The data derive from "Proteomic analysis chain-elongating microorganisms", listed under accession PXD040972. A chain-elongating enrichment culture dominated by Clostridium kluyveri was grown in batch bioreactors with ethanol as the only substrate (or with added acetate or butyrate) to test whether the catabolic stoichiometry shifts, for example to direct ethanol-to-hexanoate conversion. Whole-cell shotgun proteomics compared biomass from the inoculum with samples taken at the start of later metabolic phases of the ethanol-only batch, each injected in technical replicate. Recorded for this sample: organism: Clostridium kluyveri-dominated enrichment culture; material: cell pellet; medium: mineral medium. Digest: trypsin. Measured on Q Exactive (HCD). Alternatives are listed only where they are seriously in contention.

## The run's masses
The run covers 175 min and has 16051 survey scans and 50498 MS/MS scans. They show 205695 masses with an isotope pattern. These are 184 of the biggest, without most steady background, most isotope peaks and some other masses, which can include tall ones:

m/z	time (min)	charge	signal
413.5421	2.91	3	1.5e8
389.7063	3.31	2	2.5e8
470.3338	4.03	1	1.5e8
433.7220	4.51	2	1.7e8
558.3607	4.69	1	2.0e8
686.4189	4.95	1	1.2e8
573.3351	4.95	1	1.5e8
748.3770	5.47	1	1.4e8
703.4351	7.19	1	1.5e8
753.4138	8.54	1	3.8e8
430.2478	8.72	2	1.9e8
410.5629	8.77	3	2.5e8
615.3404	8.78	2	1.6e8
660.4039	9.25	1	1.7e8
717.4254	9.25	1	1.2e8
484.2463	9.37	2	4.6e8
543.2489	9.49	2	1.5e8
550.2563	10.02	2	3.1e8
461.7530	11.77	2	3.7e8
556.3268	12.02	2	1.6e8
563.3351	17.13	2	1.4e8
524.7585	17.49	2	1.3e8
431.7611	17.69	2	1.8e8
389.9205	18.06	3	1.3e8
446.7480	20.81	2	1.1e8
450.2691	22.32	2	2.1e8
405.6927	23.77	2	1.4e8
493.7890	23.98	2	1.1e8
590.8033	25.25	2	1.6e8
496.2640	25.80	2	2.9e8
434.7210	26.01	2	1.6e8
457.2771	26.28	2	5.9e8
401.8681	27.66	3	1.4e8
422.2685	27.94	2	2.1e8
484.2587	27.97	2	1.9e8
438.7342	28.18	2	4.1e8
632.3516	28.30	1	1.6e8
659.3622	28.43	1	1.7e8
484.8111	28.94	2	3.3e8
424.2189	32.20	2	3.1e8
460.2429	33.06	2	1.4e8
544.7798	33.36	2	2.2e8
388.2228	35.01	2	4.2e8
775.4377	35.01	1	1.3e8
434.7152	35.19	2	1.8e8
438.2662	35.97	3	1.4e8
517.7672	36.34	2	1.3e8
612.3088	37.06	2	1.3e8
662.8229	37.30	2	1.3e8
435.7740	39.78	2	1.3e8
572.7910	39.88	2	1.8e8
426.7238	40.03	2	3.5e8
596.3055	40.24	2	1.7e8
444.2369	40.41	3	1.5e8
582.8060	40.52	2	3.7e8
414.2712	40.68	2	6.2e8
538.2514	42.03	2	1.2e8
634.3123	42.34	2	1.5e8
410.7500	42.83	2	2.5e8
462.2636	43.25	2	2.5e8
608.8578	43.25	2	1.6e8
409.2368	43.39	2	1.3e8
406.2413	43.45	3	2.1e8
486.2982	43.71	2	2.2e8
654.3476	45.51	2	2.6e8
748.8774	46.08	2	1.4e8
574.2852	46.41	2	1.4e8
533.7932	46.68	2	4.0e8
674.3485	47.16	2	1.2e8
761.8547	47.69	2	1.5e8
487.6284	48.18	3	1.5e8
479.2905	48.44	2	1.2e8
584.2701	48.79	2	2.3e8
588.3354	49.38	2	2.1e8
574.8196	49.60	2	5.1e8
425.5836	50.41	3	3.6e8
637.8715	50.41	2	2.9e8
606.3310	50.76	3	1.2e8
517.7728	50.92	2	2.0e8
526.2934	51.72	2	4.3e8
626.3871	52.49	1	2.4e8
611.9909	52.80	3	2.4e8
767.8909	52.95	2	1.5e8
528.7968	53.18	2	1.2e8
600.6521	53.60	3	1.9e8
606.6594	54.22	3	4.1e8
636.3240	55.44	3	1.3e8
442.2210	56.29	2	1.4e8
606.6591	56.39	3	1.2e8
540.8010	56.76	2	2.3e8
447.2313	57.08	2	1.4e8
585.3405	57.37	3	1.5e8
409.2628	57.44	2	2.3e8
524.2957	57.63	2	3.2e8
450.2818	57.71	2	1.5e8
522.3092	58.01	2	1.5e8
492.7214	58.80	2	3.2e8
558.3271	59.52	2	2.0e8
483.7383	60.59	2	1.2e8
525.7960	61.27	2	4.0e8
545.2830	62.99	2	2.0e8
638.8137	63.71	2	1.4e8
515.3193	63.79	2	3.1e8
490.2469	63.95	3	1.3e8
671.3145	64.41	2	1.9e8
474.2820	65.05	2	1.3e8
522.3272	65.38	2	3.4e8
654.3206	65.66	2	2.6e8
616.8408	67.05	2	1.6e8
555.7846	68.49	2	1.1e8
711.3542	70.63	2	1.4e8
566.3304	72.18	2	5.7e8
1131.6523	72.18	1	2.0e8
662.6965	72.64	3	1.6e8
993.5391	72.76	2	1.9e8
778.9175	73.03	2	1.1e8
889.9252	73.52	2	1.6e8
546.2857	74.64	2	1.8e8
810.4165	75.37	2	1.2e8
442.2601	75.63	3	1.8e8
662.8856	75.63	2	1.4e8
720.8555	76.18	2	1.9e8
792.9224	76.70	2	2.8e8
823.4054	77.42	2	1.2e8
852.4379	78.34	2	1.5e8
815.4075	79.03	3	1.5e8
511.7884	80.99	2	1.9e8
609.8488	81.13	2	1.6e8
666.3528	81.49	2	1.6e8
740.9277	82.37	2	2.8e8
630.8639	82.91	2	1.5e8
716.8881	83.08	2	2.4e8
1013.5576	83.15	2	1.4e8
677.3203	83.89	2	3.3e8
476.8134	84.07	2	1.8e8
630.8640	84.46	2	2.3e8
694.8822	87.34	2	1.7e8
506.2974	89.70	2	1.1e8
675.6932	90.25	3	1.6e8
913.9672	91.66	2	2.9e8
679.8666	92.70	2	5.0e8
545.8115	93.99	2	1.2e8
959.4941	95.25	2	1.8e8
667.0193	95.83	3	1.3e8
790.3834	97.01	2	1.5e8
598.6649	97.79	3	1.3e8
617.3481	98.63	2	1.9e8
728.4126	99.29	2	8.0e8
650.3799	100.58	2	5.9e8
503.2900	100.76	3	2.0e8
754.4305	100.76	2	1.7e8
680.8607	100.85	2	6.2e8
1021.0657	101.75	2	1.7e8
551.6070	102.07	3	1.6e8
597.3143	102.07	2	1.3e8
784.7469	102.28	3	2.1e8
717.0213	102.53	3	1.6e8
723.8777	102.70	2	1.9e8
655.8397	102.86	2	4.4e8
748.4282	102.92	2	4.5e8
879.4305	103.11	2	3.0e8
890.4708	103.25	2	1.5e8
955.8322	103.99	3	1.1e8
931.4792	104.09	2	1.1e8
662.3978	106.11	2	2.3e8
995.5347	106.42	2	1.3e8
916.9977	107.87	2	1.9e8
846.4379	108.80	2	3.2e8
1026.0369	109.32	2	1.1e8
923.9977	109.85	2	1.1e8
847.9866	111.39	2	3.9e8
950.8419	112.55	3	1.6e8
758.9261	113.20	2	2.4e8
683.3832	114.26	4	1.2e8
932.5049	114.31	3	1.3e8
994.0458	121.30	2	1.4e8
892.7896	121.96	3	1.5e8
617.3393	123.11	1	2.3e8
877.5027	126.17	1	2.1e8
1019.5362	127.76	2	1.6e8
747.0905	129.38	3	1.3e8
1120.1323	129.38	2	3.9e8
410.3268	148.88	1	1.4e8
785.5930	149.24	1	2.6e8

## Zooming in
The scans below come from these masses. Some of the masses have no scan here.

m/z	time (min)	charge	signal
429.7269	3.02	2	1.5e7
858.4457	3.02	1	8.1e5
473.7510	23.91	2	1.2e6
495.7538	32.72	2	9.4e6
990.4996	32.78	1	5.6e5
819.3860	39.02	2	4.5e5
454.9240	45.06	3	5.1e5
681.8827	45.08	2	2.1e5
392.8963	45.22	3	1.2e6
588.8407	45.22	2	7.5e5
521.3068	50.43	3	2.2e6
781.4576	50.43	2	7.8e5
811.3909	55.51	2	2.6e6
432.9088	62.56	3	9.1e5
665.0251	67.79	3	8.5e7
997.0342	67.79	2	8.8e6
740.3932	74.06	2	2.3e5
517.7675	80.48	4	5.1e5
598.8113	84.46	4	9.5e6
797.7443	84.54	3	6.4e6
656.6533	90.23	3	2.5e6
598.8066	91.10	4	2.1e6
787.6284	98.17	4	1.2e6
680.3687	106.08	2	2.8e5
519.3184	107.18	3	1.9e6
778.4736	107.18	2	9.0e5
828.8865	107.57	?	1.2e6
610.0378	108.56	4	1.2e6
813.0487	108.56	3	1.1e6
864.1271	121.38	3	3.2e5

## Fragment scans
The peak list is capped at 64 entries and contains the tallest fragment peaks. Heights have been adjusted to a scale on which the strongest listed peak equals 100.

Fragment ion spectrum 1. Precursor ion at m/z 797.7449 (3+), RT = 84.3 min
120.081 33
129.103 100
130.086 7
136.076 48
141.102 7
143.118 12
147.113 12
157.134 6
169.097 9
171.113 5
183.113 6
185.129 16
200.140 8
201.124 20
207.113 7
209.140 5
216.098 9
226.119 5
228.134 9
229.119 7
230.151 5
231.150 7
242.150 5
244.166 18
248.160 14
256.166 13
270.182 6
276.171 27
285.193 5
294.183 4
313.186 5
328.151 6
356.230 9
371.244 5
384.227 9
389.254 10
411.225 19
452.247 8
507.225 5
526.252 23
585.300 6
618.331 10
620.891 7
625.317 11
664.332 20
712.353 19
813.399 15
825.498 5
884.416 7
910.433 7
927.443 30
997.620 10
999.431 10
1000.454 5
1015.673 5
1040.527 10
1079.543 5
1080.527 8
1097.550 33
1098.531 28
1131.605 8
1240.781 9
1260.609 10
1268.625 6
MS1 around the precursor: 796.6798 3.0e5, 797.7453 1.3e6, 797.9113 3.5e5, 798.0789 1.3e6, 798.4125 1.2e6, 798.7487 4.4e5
Annotation:
| m/z | ion |
|---|---|
| 147.113 | y1 |
| 248.160 | y2 |
| 411.225 | y3 |
| 526.252 | y4 |
| 625.317 | y5 |
| 712.353 | y6 |
| 813.399 | y7 |
| 927.443 | y8 |
| 1040.527 | y9 |
| 1097.550 | y10 |
| 1260.609 | y11 |
| 276.171 | b2 |
| 389.254 | b3 |
| 618.331 | b5 |
| 129.103 | y1-H2O |
| 130.086 | y1-NH3 |
| 230.151 | y2-H2O |
| 1079.543 | y10-H2O |
| 1080.527 | y10-NH3 |
| 371.244 | b3-H2O |
| 143.118 | internal-GL-CO |
| 171.113 | internal-GL |
| 183.113 | internal-LS-H2O |
| 200.140 | internal-IN-CO |
| 201.124 | internal-LS |
| 216.098 | internal-NT |
| 228.134 | internal-IN |
| 356.230 | internal-KIN |
| 120.081 | imm. F |
| 136.076 | imm. Y |
Proposed peptide: FKINDKNLSAYGLNTSVDYTK (99%)

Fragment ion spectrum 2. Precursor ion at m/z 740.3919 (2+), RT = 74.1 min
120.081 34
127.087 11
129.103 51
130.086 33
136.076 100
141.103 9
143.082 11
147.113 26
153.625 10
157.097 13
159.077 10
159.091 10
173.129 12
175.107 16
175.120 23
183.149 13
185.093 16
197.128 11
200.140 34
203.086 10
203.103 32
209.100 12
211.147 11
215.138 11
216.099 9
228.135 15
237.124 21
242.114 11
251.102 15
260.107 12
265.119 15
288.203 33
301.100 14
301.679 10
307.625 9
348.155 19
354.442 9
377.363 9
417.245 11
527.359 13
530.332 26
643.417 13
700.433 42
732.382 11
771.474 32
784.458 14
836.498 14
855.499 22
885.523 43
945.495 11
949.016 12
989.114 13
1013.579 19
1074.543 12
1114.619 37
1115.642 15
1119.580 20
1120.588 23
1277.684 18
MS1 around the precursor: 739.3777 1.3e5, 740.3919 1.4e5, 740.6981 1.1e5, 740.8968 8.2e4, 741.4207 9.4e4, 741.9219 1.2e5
Annotation:
| m/z | ion |
|---|---|
| 175.120 | y1 |
| 288.203 | y2 |
| 417.245 | y3 |
| 530.332 | y4 |
| 643.417 | y5 |
| 700.433 | y6 |
| 771.474 | y7 |
| 885.523 | y8 |
| 1013.579 | y9 |
| 1114.619 | y10 |
| 1277.684 | y11 |
| 203.103 | b2 |
| 185.093 | b2-H2O |
| 348.155 | b3-H2O |
| 175.107 | a2 |
| 237.124 | internal-TY-CO |
| 265.119 | internal-TY |
| 136.076 | imm. Y |
Proposed peptide: TTYTQNAGILELR (99%)

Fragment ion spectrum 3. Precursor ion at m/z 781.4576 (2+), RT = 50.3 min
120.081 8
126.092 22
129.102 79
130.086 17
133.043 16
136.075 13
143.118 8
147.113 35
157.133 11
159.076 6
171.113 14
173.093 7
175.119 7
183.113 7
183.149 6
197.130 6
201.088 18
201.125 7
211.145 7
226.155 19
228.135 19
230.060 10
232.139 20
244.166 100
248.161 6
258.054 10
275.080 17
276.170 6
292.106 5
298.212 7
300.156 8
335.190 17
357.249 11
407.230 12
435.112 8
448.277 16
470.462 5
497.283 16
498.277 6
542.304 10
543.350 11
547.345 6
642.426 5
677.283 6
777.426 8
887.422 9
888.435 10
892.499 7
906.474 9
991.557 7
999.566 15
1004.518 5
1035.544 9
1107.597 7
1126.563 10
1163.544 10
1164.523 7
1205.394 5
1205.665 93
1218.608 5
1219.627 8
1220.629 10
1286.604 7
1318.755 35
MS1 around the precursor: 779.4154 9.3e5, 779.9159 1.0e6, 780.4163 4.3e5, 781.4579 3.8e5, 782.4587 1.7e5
Annotation:
| m/z | ion |
|---|---|
| 147.113 | y1 |
| 244.166 | y2 |
| 357.249 | y3 |
| 171.113 | b2 |
| 542.304 | b6 |
| 892.499 | b10 |
| 1205.665 | b13 |
| 1318.755 | b14 |
| 129.102 | y1-H2O |
| 130.086 | y1-NH3 |
| 226.155 | y2-H2O |
| 143.118 | a2 |
| 298.212 | internal-VVV |
Proposed peptide: VAASGRPGPVVVDIPK (90%)

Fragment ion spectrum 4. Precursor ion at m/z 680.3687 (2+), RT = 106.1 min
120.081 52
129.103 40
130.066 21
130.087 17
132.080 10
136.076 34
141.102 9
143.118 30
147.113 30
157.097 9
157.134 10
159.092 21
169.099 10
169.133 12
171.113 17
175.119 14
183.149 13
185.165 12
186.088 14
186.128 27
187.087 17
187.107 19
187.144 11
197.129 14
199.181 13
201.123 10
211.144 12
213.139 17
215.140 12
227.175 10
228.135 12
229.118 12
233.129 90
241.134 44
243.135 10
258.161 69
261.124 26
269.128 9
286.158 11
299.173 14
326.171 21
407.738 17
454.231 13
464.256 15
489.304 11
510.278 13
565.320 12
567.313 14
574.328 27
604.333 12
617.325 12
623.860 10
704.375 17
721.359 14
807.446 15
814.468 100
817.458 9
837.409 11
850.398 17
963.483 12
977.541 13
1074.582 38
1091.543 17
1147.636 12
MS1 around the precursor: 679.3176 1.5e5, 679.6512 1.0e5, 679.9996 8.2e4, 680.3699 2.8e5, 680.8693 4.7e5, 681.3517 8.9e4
Annotation:
| m/z | ion |
|---|---|
| 147.113 | y1 |
| 489.304 | y4 |
| 604.333 | y5 |
| 814.468 | y7 |
| 407.738 | y7(2+) |
| 977.541 | y8 |
| 1074.582 | y9 |
| 286.158 | b2 |
| 129.103 | y1-H2O |
| 130.087 | y1-NH3 |
| 258.161 | a2 |
| 326.171 | internal-PLD |
| 454.231 | internal-PLDQ |
| 567.313 | internal-PLDQL |
| 136.076 | imm. Y |
| 159.092 | imm. W |
Proposed peptide: WVPYPLDQLTK (99%)

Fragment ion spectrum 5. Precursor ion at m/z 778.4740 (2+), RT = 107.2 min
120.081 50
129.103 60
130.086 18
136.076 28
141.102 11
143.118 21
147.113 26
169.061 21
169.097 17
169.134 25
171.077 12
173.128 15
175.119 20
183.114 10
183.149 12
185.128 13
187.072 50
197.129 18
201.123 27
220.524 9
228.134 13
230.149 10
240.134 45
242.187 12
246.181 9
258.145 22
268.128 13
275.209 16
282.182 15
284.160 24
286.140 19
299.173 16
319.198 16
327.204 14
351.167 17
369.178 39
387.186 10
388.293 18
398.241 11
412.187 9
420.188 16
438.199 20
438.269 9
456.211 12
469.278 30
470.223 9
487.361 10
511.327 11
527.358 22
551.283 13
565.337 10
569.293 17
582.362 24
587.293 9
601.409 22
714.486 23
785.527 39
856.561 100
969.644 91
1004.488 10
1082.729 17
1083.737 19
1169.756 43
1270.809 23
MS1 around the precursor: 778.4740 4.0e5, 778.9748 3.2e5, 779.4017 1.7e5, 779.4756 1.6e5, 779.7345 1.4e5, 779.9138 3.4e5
Annotation:
| m/z | ion |
|---|---|
| 147.113 | y1 |
| 275.209 | y2 |
| 388.293 | y3 |
| 487.361 | y4 |
| 601.409 | y5 |
| 714.486 | y6 |
| 785.527 | y7 |
| 856.561 | y8 |
| 969.644 | y9 |
| 1082.729 | y10 |
| 1169.756 | y11 |
| 1270.809 | y12 |
| 187.072 | b2 |
| 286.140 | b3 |
| 387.186 | b4 |
| 129.103 | y1-H2O |
| 130.086 | y1-NH3 |
| 169.061 | b2-H2O |
| 268.128 | b3-H2O |
| 369.178 | b4-H2O |
| 456.211 | b5-H2O |
| 569.293 | b6-H2O |
| 258.145 | a3 |
| 173.128 | internal-VT-CO |
| 183.114 | internal-VT-H2O |
| 185.128 | internal-IA |
| 201.123 | internal-VT |
| 228.134 | internal-IN |
| 242.187 | internal-LK |
| 299.173 | internal-AIN |
| 327.204 | internal-INV |
| 398.241 | internal-AINV |
| 1083.737 | y10 isotope |
Proposed peptide: EGVTSLIAAINVLKK (99%)

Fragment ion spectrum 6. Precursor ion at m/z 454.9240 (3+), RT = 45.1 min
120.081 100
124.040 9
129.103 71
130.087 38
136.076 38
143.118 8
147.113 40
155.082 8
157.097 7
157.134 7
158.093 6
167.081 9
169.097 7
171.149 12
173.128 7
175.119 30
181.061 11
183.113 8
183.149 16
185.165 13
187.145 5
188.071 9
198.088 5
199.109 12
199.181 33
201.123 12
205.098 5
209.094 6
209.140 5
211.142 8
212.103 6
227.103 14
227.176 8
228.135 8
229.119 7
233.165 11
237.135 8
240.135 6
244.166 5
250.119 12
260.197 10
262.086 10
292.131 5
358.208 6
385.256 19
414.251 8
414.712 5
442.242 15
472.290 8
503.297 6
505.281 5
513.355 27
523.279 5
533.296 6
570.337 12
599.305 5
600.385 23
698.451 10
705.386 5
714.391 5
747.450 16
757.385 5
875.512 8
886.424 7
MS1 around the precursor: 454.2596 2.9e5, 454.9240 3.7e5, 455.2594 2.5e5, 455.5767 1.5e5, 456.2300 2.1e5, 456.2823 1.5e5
Annotation:
| m/z | ion |
|---|---|
| 147.113 | y1 |
| 513.355 | y4 |
| 600.385 | y5 |
| 747.450 | y6 |
| 875.512 | y7 |
| 227.176 | b2 |
| 129.103 | y1-H2O |
| 130.087 | y1-NH3 |
| 199.181 | a2 |
| 120.081 | imm. F |
Proposed peptide: ILNM(ox)QFSPIRK (99%)

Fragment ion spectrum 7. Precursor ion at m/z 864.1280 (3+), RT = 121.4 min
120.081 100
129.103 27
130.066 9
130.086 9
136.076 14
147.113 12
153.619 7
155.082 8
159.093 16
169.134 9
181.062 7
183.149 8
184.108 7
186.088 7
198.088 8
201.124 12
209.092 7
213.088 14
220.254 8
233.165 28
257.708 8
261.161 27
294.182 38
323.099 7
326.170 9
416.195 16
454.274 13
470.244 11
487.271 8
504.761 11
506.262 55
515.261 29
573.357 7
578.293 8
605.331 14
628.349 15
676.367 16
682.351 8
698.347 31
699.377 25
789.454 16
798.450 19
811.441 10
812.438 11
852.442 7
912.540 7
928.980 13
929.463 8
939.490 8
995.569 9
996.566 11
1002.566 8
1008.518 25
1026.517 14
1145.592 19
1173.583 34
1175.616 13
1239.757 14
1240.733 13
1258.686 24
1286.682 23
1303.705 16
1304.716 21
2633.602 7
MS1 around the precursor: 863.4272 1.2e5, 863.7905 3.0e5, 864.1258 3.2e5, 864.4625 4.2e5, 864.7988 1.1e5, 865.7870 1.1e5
Annotation:
| m/z | ion |
|---|---|
| 147.113 | y1 |
| 294.182 | y2 |
| 506.262 | y4 |
| 605.331 | y5 |
| 676.367 | y6 |
| 789.454 | y7 |
| 1002.566 | y9 |
| 1303.705 | y12 |
| 454.274 | b4 |
| 698.347 | b6 |
| 811.441 | b7 |
| 939.490 | b8 |
| 470.244 | b8(2+) |
| 1026.517 | b9 |
| 1173.583 | b10 |
| 1286.682 | b11 |
| 129.103 | y1-H2O |
| 130.086 | y1-NH3 |
| 1008.518 | b9-H2O |
| 504.761 | b9-H2O(2+) |
| 578.293 | b10-H2O(2+) |
| 1145.592 | a10 |
| 1258.686 | a11 |
| 155.082 | internal-PG |
| 201.124 | internal-TV |
| 213.088 | internal-PD |
| 233.165 | internal-FI-CO |
| 261.161 | internal-FI |
| 416.195 | internal-PGFN |
| 515.261 | internal-PGFNV |
| 628.349 | internal-PGFNVI |
| 120.081 | imm. F |
| 812.438 | b7 isotope |
| 1304.716 | y12 isotope |
Proposed peptide: RPTVEDLQSFIPGFNVIAVPDFK isolated at M+1 (99%)

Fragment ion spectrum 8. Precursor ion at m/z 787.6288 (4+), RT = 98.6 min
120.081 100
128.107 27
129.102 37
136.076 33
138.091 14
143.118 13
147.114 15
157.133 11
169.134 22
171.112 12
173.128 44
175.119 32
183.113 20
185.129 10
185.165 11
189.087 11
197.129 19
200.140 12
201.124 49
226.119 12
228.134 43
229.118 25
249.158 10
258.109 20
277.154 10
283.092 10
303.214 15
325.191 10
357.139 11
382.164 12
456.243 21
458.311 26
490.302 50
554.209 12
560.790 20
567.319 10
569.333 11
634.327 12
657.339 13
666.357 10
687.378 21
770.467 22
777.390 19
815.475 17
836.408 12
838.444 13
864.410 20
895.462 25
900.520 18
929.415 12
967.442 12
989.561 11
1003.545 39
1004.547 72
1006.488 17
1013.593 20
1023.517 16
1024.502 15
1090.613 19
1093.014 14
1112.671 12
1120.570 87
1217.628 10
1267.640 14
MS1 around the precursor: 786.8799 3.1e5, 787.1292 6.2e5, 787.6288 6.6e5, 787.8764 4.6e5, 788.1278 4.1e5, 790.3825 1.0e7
Annotation:
| m/z | ion |
|---|---|
| 175.119 | y1 |
| 303.214 | y2 |
| 666.357 | y5 |
| 838.444 | y7 |
| 895.462 | y8 |
| 1023.517 | y9 |
| 1120.570 | y10 |
| 560.790 | y10(2+) |
| 1267.640 | y11 |
| 634.327 | y11(2+) |
| 929.415 | y17(2+) |
| 1006.488 | y9-NH3 |
| 836.408 | b8-NH3 |
| 1024.502 | b10-NH3 |
| 120.081 | imm. F |
| 136.076 | imm. Y |
Proposed peptide: QDGDKLPVSTFVGMEDGTFPQGTAAYEKR isolated at M+3 (75%); alternatively Q(deam)DGDKLPVSTFVGMEDGTFPQGTAAYEKR isolated at M+2 (15%)

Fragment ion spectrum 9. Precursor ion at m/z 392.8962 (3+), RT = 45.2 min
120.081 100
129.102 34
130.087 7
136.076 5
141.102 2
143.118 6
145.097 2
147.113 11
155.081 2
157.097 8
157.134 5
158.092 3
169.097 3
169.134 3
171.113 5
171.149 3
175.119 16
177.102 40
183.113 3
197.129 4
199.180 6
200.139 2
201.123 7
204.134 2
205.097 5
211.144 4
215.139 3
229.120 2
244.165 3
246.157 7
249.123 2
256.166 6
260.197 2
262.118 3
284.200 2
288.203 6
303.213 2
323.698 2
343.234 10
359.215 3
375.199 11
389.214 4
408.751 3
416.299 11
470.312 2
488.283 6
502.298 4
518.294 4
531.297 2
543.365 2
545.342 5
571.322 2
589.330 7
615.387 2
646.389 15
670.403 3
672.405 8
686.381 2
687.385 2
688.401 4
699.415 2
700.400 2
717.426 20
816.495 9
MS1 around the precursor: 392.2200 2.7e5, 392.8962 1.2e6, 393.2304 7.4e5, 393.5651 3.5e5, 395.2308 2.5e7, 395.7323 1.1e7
Annotation:
| m/z | ion |
|---|---|
| 147.113 | y1 |
| 303.213 | y2 |
| 416.299 | y3 |
| 545.342 | y4 |
| 646.389 | y5 |
| 323.698 | y5(2+) |
| 717.426 | y6 |
| 359.215 | y6(2+) |
| 816.495 | y7 |
| 408.751 | y7(2+) |
| 205.097 | b2 |
| 262.118 | b3 |
| 531.297 | b6 |
| 129.102 | y1-H2O |
| 130.087 | y1-NH3 |
| 200.139 | y3-NH3(2+) |
| 699.415 | y6-H2O |
| 700.400 | y6-NH3 |
| 177.102 | a2 |
| 143.118 | internal-VA-CO |
| 157.097 | internal-GV |
| 171.113 | internal-VA |
| 256.166 | internal-GVV |
| 120.081 | imm. F |
Proposed peptide: GFGVVATEIRK (99%)

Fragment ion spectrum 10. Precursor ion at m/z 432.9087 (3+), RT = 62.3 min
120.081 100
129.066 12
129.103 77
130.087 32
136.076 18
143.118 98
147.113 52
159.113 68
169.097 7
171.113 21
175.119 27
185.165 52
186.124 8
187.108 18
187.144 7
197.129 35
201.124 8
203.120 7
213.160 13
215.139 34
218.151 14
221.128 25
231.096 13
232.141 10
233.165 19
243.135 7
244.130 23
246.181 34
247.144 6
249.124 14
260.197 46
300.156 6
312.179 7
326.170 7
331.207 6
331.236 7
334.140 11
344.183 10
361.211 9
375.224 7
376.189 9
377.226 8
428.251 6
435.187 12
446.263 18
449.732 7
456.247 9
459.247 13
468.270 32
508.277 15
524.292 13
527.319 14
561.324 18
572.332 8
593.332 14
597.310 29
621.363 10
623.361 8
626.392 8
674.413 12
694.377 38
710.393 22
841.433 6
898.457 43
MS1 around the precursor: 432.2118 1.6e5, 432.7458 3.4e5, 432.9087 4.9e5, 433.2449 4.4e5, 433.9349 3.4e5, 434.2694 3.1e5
Annotation:
| m/z | ion |
|---|---|
| 175.119 | y1 |
| 232.141 | y2 |
| 331.207 | y3 |
| 468.270 | y4 |
| 597.310 | y5 |
| 710.393 | y6 |
| 841.433 | y7 |
| 898.457 | y8 |
| 449.732 | y8(2+) |
| 213.160 | b2 |
| 524.292 | b10-H2O(2+) |
| 185.165 | a2 |
Proposed peptide: IVSVGMIEHVGR (99%)

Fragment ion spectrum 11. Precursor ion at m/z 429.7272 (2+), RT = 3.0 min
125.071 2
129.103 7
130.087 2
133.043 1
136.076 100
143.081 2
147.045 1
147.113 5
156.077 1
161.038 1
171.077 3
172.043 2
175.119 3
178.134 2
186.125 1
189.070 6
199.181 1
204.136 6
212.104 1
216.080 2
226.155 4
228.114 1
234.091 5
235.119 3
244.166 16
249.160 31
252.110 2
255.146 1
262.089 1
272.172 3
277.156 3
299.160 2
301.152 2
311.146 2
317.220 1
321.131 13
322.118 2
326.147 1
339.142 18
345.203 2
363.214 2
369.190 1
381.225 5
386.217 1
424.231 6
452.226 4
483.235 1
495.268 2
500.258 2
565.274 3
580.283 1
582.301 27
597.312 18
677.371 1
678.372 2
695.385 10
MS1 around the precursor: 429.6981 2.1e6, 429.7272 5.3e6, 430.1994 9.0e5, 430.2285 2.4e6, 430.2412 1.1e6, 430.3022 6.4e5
Annotation:
| m/z | ion |
|---|---|
| 147.113 | y1 |
| 244.166 | y2 |
| 381.225 | y3 |
| 495.268 | y4 |
| 582.301 | y5 |
| 695.385 | y6 |
| 277.156 | b2 |
| 129.103 | y1-H2O |
| 130.087 | y1-NH3 |
| 226.155 | y2-H2O |
| 363.214 | y3-H2O |
| 565.274 | y5-NH3 |
| 677.371 | y6-H2O |
| 249.160 | a2 |
| 235.119 | internal-HP |
| 252.110 | internal-NH |
| 321.131 | internal-SNH-H2O |
| 339.142 | internal-SNH |
| 452.226 | internal-LSNH |
| 136.076 | imm. Y |
Proposed peptide: YLSNHPK (99%)

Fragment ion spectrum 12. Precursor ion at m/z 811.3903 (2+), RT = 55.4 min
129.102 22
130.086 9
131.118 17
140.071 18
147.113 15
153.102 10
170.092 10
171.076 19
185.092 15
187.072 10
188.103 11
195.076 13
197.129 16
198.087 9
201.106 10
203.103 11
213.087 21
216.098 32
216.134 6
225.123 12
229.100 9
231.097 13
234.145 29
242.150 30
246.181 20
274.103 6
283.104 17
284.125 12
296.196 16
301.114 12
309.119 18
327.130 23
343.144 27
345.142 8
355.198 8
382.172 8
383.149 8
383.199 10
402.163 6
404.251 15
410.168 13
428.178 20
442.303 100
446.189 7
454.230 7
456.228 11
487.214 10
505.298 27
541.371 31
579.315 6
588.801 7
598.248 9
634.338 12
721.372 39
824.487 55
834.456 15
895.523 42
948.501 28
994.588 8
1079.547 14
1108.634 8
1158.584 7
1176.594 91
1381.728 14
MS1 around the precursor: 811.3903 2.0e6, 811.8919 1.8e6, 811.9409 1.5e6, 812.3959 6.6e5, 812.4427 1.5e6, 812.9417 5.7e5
Annotation:
| m/z | ion |
|---|---|
| 147.113 | y1 |
| 234.145 | y2 |
| 404.251 | y4 |
| 505.298 | y5 |
| 634.338 | y6 |
| 721.372 | y7 |
| 834.456 | y8 |
| 948.501 | y9 |
| 1079.547 | y10 |
| 1176.594 | y11 |
| 588.801 | y11(2+) |
| 231.097 | b2 |
| 345.142 | b3 |
| 446.189 | b4 |
| 129.102 | y1-H2O |
| 130.086 | y1-NH3 |
| 216.134 | y2-H2O |
| 1158.584 | y11-H2O |
| 213.087 | b2-H2O |
| 327.130 | b3-H2O |
| 428.178 | b4-H2O |
| 203.103 | a2 |
| 343.144 | internal-PMN |
| 456.228 | internal-PMNI |
Proposed peptide: ETNTPMNISETGISK (99%)

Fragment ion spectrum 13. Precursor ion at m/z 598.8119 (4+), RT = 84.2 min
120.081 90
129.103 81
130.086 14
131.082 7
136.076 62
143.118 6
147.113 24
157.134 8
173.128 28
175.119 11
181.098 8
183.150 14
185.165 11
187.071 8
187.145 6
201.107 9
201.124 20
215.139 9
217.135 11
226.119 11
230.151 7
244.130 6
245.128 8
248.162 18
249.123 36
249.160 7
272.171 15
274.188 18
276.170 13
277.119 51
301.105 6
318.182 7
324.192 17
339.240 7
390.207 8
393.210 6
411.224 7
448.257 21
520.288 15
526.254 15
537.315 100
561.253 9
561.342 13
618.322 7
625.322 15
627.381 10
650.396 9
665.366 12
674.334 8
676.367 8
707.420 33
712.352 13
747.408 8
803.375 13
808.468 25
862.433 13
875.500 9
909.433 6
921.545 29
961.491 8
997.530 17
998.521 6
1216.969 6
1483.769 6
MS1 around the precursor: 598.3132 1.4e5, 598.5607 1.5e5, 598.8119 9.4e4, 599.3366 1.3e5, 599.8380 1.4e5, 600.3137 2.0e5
Annotation:
| m/z | ion |
|---|---|
| 147.113 | y1 |
| 248.162 | y2 |
| 411.224 | y3 |
| 526.254 | y4 |
| 625.322 | y5 |
| 712.352 | y6 |
| 276.170 | b2 |
| 618.322 | b5 |
| 676.367 | b12(2+) |
| 129.103 | y1-H2O |
| 130.086 | y1-NH3 |
| 230.151 | y2-H2O |
| 393.210 | y3-H2O |
| 909.433 | y8-H2O |
| 120.081 | imm. F |
| 136.076 | imm. Y |
Proposed peptide: FKINDKNLSAYGLNTSVDYTK isolated at M+1 (90%)

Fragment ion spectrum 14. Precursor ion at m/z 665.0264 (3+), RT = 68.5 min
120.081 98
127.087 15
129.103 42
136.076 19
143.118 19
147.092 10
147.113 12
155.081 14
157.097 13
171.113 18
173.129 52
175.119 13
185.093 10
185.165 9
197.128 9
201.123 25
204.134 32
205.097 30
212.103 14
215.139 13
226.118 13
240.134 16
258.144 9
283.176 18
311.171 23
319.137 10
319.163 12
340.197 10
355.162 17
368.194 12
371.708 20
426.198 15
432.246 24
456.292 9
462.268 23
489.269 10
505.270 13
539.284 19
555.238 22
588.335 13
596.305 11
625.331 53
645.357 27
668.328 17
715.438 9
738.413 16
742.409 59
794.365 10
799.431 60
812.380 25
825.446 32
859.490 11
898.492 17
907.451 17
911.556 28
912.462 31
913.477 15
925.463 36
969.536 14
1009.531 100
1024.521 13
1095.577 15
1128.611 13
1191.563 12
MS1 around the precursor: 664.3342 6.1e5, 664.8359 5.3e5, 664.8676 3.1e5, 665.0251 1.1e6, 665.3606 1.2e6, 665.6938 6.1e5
Annotation:
| m/z | ion |
|---|---|
| 147.113 | y1 |
| 204.134 | y2 |
| 319.163 | y3 |
| 432.246 | y4 |
| 588.335 | y6 |
| 645.357 | y7 |
| 742.409 | y8 |
| 371.708 | y8(2+) |
| 799.431 | y9 |
| 898.492 | y10 |
| 969.536 | y11 |
| 258.144 | b2 |
| 812.380 | b7 |
| 925.463 | b8 |
| 1024.521 | b9 |
| 1095.577 | b10 |
| 129.103 | y1-H2O |
| 240.134 | b2-H2O |
| 794.365 | b7-H2O |
| 907.451 | b8-H2O |
| 539.284 | b10-H2O(2+) |
| 212.103 | internal-GPG |
| 311.171 | internal-VGPG |
| 355.162 | internal-PQE |
| 426.198 | internal-PQEA |
| 555.238 | internal-PQEAE |
| 668.328 | internal-PQEAEI |
Proposed peptide: EKPQEAEIVAVGPGGVIDGK (99%)

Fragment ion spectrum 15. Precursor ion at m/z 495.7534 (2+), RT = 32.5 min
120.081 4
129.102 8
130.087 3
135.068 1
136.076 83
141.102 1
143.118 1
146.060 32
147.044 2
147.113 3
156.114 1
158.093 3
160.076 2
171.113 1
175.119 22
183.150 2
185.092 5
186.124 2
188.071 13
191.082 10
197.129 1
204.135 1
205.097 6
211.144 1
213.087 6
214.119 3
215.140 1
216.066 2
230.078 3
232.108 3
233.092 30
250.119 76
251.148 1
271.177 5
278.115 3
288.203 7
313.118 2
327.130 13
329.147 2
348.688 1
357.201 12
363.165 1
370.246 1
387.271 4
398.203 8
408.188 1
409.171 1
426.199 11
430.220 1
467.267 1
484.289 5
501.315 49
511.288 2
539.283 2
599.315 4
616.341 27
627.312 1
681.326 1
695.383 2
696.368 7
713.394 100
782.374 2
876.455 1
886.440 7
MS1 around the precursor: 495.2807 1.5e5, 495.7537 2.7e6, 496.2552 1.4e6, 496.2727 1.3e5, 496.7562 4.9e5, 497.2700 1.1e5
Annotation:
| m/z | ion |
|---|---|
| 175.119 | y1 |
| 288.203 | y2 |
| 387.271 | y3 |
| 501.315 | y4 |
| 616.341 | y5 |
| 713.394 | y6 |
| 357.201 | y6(2+) |
| 876.455 | y7 |
| 278.115 | b2 |
| 158.093 | y1-NH3 |
| 271.177 | y2-NH3 |
| 370.246 | y3-NH3 |
| 484.289 | y4-NH3 |
| 599.315 | y5-NH3 |
| 695.383 | y6-H2O |
| 696.368 | y6-NH3 |
| 348.688 | y6-NH3(2+) |
| 430.220 | y7-NH3(2+) |
| 250.119 | a2 |
| 185.092 | internal-PD-CO |
| 186.124 | internal-NV-CO |
| 213.087 | internal-PD |
| 214.119 | internal-NV |
| 230.078 | internal-DN |
| 327.130 | internal-PDN |
| 329.147 | internal-DNV |
| 426.199 | internal-PDNV |
| 539.283 | internal-PDNVI |
| 136.076 | imm. Y |
Proposed peptide: NYPDNVIR (99%)

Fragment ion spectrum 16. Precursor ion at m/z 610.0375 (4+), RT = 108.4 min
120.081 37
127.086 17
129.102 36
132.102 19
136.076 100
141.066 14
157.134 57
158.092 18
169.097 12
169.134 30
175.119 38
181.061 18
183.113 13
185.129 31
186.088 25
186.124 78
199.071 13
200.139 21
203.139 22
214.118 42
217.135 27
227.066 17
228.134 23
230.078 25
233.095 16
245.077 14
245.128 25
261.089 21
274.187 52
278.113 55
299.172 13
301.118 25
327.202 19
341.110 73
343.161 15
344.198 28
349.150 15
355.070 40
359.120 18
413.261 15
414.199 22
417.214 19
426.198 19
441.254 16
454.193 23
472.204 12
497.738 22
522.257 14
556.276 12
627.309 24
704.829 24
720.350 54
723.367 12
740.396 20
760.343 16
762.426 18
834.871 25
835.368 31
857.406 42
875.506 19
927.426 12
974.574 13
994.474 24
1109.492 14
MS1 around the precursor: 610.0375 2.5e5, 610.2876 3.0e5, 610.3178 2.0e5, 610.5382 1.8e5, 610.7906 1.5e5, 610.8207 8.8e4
Annotation:
| m/z | ion |
|---|---|
| 175.119 | y1 |
| 274.187 | y2 |
| 720.350 | y6 |
| 857.406 | y7 |
| 994.474 | y8 |
| 497.738 | y8(2+) |
| 1109.492 | y9 |
| 704.829 | y12(2+) |
| 834.871 | y14(2+) |
| 245.077 | b2 |
| 359.120 | b3 |
| 472.204 | b4 |
| 158.092 | y1-NH3 |
| 760.343 | y13-H2O(2+) |
| 227.066 | b2-H2O |
| 341.110 | b3-H2O |
| 454.193 | b4-H2O |
| 343.161 | internal-DNL |
| 835.368 | y14(2+) isotope |
Proposed peptide: EDNLIAIMEGELDHHSTEEVR (99%)

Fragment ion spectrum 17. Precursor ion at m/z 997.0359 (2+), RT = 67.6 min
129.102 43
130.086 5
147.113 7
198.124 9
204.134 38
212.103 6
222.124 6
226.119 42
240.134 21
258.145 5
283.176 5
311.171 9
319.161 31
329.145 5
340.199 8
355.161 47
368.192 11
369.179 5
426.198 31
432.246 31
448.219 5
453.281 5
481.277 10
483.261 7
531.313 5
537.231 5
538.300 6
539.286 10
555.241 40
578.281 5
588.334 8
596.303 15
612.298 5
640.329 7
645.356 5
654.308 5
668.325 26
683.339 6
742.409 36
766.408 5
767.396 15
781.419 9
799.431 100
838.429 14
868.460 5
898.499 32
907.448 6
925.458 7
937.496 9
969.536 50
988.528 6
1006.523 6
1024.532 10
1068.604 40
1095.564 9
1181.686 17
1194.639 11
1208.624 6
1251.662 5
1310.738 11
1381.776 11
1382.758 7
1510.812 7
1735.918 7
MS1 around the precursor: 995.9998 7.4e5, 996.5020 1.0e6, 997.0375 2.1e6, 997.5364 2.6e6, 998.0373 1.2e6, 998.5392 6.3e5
The same neutral mass as scan 14, in a different charge state. Recurring here: scan 14's y3, y4, y6, y7, y8, y9, y10 and y11.
Annotation:
| m/z | ion |
|---|---|
| 147.113 | y1 |
| 204.134 | y2 |
| 319.161 | y3 |
| 432.246 | y4 |
| 531.313 | y5 |
| 588.334 | y6 |
| 645.356 | y7 |
| 742.409 | y8 |
| 799.431 | y9 |
| 898.499 | y10 |
| 969.536 | y11 |
| 1068.604 | y12 |
| 1181.686 | y13 |
| 1310.738 | y14 |
| 1381.776 | y15 |
| 1510.812 | y16 |
| 1735.918 | y18 |
| 868.460 | y18(2+) |
| 258.145 | b2 |
| 483.261 | b4 |
| 612.298 | b5 |
| 683.339 | b6 |
| 925.458 | b8 |
| 1024.532 | b9 |
| 1095.564 | b10 |
| 1194.639 | b11 |
| 1251.662 | b12 |
| 781.419 | b16(2+) |
| 129.102 | y1-H2O |
| 130.086 | y1-NH3 |
| 240.134 | b2-H2O |
| 907.448 | b8-H2O |
| 1006.523 | b9-H2O |
| 539.286 | b10-H2O(2+) |
| 988.528 | parent-NH3(2+) |
| 198.124 | internal-PQ-CO |
| 212.103 | internal-GPG |
| 226.119 | internal-PQ |
| 311.171 | internal-VGPG |
| 329.145 | internal-QEA |
| 355.161 | internal-PQE |
| 426.198 | internal-PQEA |
| 555.241 | internal-PQEAE |
| 668.325 | internal-PQEAEI |
Proposed peptide: EKPQEAEIVAVGPGGVIDGK (99%)

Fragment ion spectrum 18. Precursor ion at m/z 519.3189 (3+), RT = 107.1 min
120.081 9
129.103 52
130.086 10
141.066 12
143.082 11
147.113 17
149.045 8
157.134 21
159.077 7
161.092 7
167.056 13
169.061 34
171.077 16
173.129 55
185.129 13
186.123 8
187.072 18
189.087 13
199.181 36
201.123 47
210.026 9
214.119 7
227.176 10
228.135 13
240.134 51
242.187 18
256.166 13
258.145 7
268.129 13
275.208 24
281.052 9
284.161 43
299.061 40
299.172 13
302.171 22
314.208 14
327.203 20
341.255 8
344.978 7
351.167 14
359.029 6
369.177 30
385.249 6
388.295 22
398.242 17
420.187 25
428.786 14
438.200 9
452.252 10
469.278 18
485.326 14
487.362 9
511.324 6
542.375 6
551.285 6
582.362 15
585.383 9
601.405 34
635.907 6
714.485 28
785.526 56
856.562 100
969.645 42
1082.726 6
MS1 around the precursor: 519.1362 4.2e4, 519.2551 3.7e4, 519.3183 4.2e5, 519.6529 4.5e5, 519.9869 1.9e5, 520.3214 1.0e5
Same neutral mass as scan 5, at another charge and at about the same time. Recurring here: that scan's y3, y4, y5, y6, y7, y8, y9 and y10.
Annotation:
| m/z | ion |
|---|---|
| 147.113 | y1 |
| 275.208 | y2 |
| 388.295 | y3 |
| 487.362 | y4 |
| 601.405 | y5 |
| 714.485 | y6 |
| 785.526 | y7 |
| 856.562 | y8 |
| 428.786 | y8(2+) |
| 969.645 | y9 |
| 485.326 | y9(2+) |
| 1082.726 | y10 |
| 585.383 | y11(2+) |
| 635.907 | y12(2+) |
| 187.072 | b2 |
| 129.103 | y1-H2O |
| 130.086 | y1-NH3 |
| 169.061 | b2-H2O |
| 268.129 | b3-H2O |
| 369.177 | b4-H2O |
| 159.077 | a2 |
| 258.145 | a3 |
| 256.166 | internal-IAA |
| 284.161 | internal-TSL-H2O |
| 299.172 | internal-AIN |
| 302.171 | internal-TSL |
| 314.208 | internal-SLI |
| 327.203 | internal-INV |
| 341.255 | internal-VLK |
| 398.242 | internal-AINV |
Proposed peptide: EGVTSLIAAINVLKK (99%)

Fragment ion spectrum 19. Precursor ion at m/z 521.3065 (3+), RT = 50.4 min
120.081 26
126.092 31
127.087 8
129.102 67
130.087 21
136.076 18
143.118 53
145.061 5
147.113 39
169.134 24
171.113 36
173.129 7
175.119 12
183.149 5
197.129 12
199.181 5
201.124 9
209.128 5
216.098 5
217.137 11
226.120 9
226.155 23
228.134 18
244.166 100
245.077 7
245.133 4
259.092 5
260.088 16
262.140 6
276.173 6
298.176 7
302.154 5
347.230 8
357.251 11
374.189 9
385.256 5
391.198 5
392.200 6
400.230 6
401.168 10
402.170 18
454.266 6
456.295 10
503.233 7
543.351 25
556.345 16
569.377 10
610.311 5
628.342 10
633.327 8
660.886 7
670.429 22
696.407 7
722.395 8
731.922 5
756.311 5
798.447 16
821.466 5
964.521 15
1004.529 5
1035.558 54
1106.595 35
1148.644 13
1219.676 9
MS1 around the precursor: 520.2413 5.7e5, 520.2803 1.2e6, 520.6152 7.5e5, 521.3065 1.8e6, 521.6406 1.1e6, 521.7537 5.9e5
The same neutral mass as scan 3, at another charge and at about the same time. Shared peaks include scan 3's b2, y1, y2 and y3.
Annotation:
| m/z | ion |
|---|---|
| 147.113 | y1 |
| 244.166 | y2 |
| 357.251 | y3 |
| 660.886 | y13(2+) |
| 696.407 | y14(2+) |
| 731.922 | y15(2+) |
| 171.113 | b2 |
| 129.102 | y1-H2O |
| 130.087 | y1-NH3 |
| 226.155 | y2-H2O |
| 454.266 | y4-H2O |
| 143.118 | a2 |
| 216.098 | internal-ASG |
Proposed peptide: VAASGRPGPVVVDIPK (90%)

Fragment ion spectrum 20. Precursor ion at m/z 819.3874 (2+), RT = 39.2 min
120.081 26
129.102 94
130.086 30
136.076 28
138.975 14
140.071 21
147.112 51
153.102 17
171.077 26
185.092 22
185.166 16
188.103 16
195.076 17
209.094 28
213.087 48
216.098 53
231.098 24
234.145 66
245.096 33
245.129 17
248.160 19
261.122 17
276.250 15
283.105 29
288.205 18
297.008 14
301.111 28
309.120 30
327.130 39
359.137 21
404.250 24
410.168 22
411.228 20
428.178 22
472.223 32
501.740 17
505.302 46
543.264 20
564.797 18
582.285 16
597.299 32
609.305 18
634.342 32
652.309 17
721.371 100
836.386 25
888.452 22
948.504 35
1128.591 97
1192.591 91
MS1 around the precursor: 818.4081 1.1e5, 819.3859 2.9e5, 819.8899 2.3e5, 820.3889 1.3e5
Compared with scan 12, the neutral mass is about 15.99 Da heavier. Recurring here: that scan's b2, y1, y2, y4, y5, y6, y7 and y9. Shifted by that mass: scan 12's y11 to 1192.591.
Annotation:
| m/z | ion |
|---|---|
| 147.112 | y1 |
| 234.145 | y2 |
| 404.250 | y4 |
| 505.302 | y5 |
| 634.342 | y6 |
| 721.371 | y7 |
| 948.504 | y9 |
| 1192.591 | y11 |
| 231.098 | b2 |
| 129.102 | y1-H2O |
| 130.086 | y1-NH3 |
| 1128.591 | y11-CH4SO |
| 213.087 | b2-H2O |
| 327.130 | b3-H2O |
| 428.178 | b4-H2O |
| 359.137 | internal-PM(ox)N |
| 472.223 | internal-PM(ox)NI |
Proposed peptide: ETNTPM(ox)NISETGISK (99%)

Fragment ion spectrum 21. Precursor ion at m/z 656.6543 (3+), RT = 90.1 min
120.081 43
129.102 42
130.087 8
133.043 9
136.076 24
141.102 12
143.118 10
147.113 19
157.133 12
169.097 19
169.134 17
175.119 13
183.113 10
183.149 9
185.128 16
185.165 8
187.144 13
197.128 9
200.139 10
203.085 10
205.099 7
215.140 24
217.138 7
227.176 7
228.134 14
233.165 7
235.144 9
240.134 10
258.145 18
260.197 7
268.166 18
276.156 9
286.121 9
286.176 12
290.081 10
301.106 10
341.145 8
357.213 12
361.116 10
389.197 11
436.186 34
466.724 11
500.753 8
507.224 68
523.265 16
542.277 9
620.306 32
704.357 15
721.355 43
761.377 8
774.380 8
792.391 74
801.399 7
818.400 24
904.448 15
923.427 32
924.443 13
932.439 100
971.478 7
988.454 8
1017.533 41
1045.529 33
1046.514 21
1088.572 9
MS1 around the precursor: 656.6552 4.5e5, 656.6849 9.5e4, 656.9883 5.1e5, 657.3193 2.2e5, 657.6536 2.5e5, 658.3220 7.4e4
Annotation:
| m/z | ion |
|---|---|
| 147.113 | y1 |
| 276.156 | y2 |
| 436.186 | y3 |
| 507.224 | y4 |
| 620.306 | y5 |
| 721.355 | y6 |
| 792.391 | y7 |
| 923.427 | y8 |
| 389.197 | b3 |
| 704.357 | b6 |
| 761.377 | b7 |
| 818.400 | b8 |
| 932.439 | b9 |
| 466.724 | b9(2+) |
| 1045.529 | b10 |
| 523.265 | b10(2+) |
| 129.102 | y1-H2O |
| 130.087 | y1-NH3 |
| 258.145 | y2-H2O |
| 774.380 | y7-H2O |
| 205.099 | a2 |
| 904.448 | a9 |
| 1017.533 | a10 |
| 141.102 | internal-PA-CO |
| 157.133 | internal-IA-CO |
| 169.097 | internal-PA |
| 185.128 | internal-IA |
| 187.144 | internal-TI-CO |
| 197.128 | internal-TI-H2O |
| 200.139 | internal-NL-CO |
| 203.085 | internal-MA |
| 215.140 | internal-TI |
| 228.134 | internal-NL |
| 268.166 | internal-ATI-H2O |
| 286.176 | internal-ATI |
| 290.081 | internal-C(cam)E |
| 357.213 | internal-ATIA |
| 361.116 | internal-AC(cam)E |
| 120.081 | imm. F |
| 133.043 | imm. C(cam) |
Proposed peptide: MTRPAFGGNLMATIAC(cam)EK (99%)

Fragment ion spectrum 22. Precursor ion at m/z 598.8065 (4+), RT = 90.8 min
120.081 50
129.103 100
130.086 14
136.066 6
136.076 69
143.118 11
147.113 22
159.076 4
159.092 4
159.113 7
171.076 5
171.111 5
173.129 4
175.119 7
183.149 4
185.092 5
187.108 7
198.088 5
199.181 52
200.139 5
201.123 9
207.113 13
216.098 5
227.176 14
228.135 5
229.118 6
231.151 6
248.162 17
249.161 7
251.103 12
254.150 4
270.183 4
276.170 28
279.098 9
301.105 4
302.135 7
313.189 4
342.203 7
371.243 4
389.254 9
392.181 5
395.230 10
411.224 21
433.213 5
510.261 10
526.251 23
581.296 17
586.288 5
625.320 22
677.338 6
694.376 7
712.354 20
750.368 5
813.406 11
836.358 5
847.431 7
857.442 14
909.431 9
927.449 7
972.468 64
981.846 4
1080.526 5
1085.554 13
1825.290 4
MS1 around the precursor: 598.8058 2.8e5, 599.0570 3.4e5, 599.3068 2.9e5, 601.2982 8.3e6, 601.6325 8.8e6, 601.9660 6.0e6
Annotation:
| m/z | ion |
|---|---|
| 147.113 | y1 |
| 248.162 | y2 |
| 411.224 | y3 |
| 526.251 | y4 |
| 625.320 | y5 |
| 712.354 | y6 |
| 813.406 | y7 |
| 927.449 | y8 |
| 276.170 | b2 |
| 389.254 | b3 |
| 129.103 | y1-H2O |
| 130.086 | y1-NH3 |
| 909.431 | y8-H2O |
| 1080.526 | y10-NH3 |
| 371.243 | b3-H2O |
| 302.135 | internal-SVD |
| 120.081 | imm. F |
| 136.076 | imm. Y |
Proposed peptide: FKINDKN(deam)LSAYGLNTSVDYTK (50%); alternatively FKIN(deam)DKNLSAYGLNTSVDYTK (30%); alternatively FKINDKNLSAYGLNTSVDYTK isolated at M+1 (5%)

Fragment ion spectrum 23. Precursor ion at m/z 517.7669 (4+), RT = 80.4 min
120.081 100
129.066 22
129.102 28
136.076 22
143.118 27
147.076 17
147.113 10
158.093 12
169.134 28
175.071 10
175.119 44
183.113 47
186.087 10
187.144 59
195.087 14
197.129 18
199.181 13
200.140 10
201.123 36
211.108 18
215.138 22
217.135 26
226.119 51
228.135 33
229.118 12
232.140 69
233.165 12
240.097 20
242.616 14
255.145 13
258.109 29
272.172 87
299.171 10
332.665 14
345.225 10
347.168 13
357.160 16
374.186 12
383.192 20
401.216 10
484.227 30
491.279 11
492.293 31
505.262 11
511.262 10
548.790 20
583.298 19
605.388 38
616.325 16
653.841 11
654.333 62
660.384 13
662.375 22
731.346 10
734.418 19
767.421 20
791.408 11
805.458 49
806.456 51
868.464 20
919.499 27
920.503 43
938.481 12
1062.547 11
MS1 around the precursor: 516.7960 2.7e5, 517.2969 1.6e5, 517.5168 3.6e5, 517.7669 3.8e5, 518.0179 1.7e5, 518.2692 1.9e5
Annotation:
| m/z | ion |
|---|---|
| 175.119 | y1 |
| 232.140 | y2 |
| 347.168 | y3 |
| 484.227 | y4 |
| 242.616 | y4(2+) |
| 583.298 | y5 |
| 654.333 | y6 |
| 767.421 | y7 |
| 868.464 | y8 |
| 653.841 | y12(2+) |
| 511.262 | y14(3+) |
| 175.071 | b2 |
| 1062.547 | b10 |
| 158.093 | y1-NH3 |
| 938.481 | y17-NH3(2+) |
| 258.109 | b3-H2O |
| 147.076 | a2 |
| 357.160 | internal-PQM |
| 120.081 | imm. F |
Proposed peptide: SSTIFPQMIGHTIAVHDGR isolated at M+1 (99%)

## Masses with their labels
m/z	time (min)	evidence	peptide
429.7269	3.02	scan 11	YLSNHPK
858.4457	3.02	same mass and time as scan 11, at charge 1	YLSNHPK
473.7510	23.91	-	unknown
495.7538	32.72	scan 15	NYPDNVIR
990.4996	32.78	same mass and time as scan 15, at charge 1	NYPDNVIR
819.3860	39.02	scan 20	ETNTPM(ox)NISETGISK
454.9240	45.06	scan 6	ILNM(ox)QFSPIRK
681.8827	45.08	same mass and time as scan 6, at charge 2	ILNM(ox)QFSPIRK
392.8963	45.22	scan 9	GFGVVATEIRK
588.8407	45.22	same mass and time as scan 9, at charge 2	GFGVVATEIRK
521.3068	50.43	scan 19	VAASGRPGPVVVDIPK
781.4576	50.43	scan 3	VAASGRPGPVVVDIPK
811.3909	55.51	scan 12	ETNTPMNISETGISK
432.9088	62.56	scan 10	IVSVGMIEHVGR
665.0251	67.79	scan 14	EKPQEAEIVAVGPGGVIDGK
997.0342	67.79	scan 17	EKPQEAEIVAVGPGGVIDGK
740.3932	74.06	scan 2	TTYTQNAGILELR
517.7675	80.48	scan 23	SSTIFPQMIGHTIAVHDGR isolated at M+1
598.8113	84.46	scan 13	FKINDKNLSAYGLNTSVDYTK isolated at M+1
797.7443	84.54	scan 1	FKINDKNLSAYGLNTSVDYTK
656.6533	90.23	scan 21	MTRPAFGGNLMATIAC(cam)EK
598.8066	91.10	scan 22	FKINDKN(deam)LSAYGLNTSVDYTK (uncertain)
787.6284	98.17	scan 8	QDGDKLPVSTFVGMEDGTFPQGTAAYEKR isolated at M+3 (uncertain)
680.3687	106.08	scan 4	WVPYPLDQLTK
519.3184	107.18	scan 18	EGVTSLIAAINVLKK
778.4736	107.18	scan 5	EGVTSLIAAINVLKK
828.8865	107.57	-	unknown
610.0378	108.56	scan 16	EDNLIAIMEGELDHHSTEEVR
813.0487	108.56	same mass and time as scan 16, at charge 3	EDNLIAIMEGELDHHSTEEVR
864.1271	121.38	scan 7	RPTVEDLQSFIPGFNVIAVPDFK isolated at M+1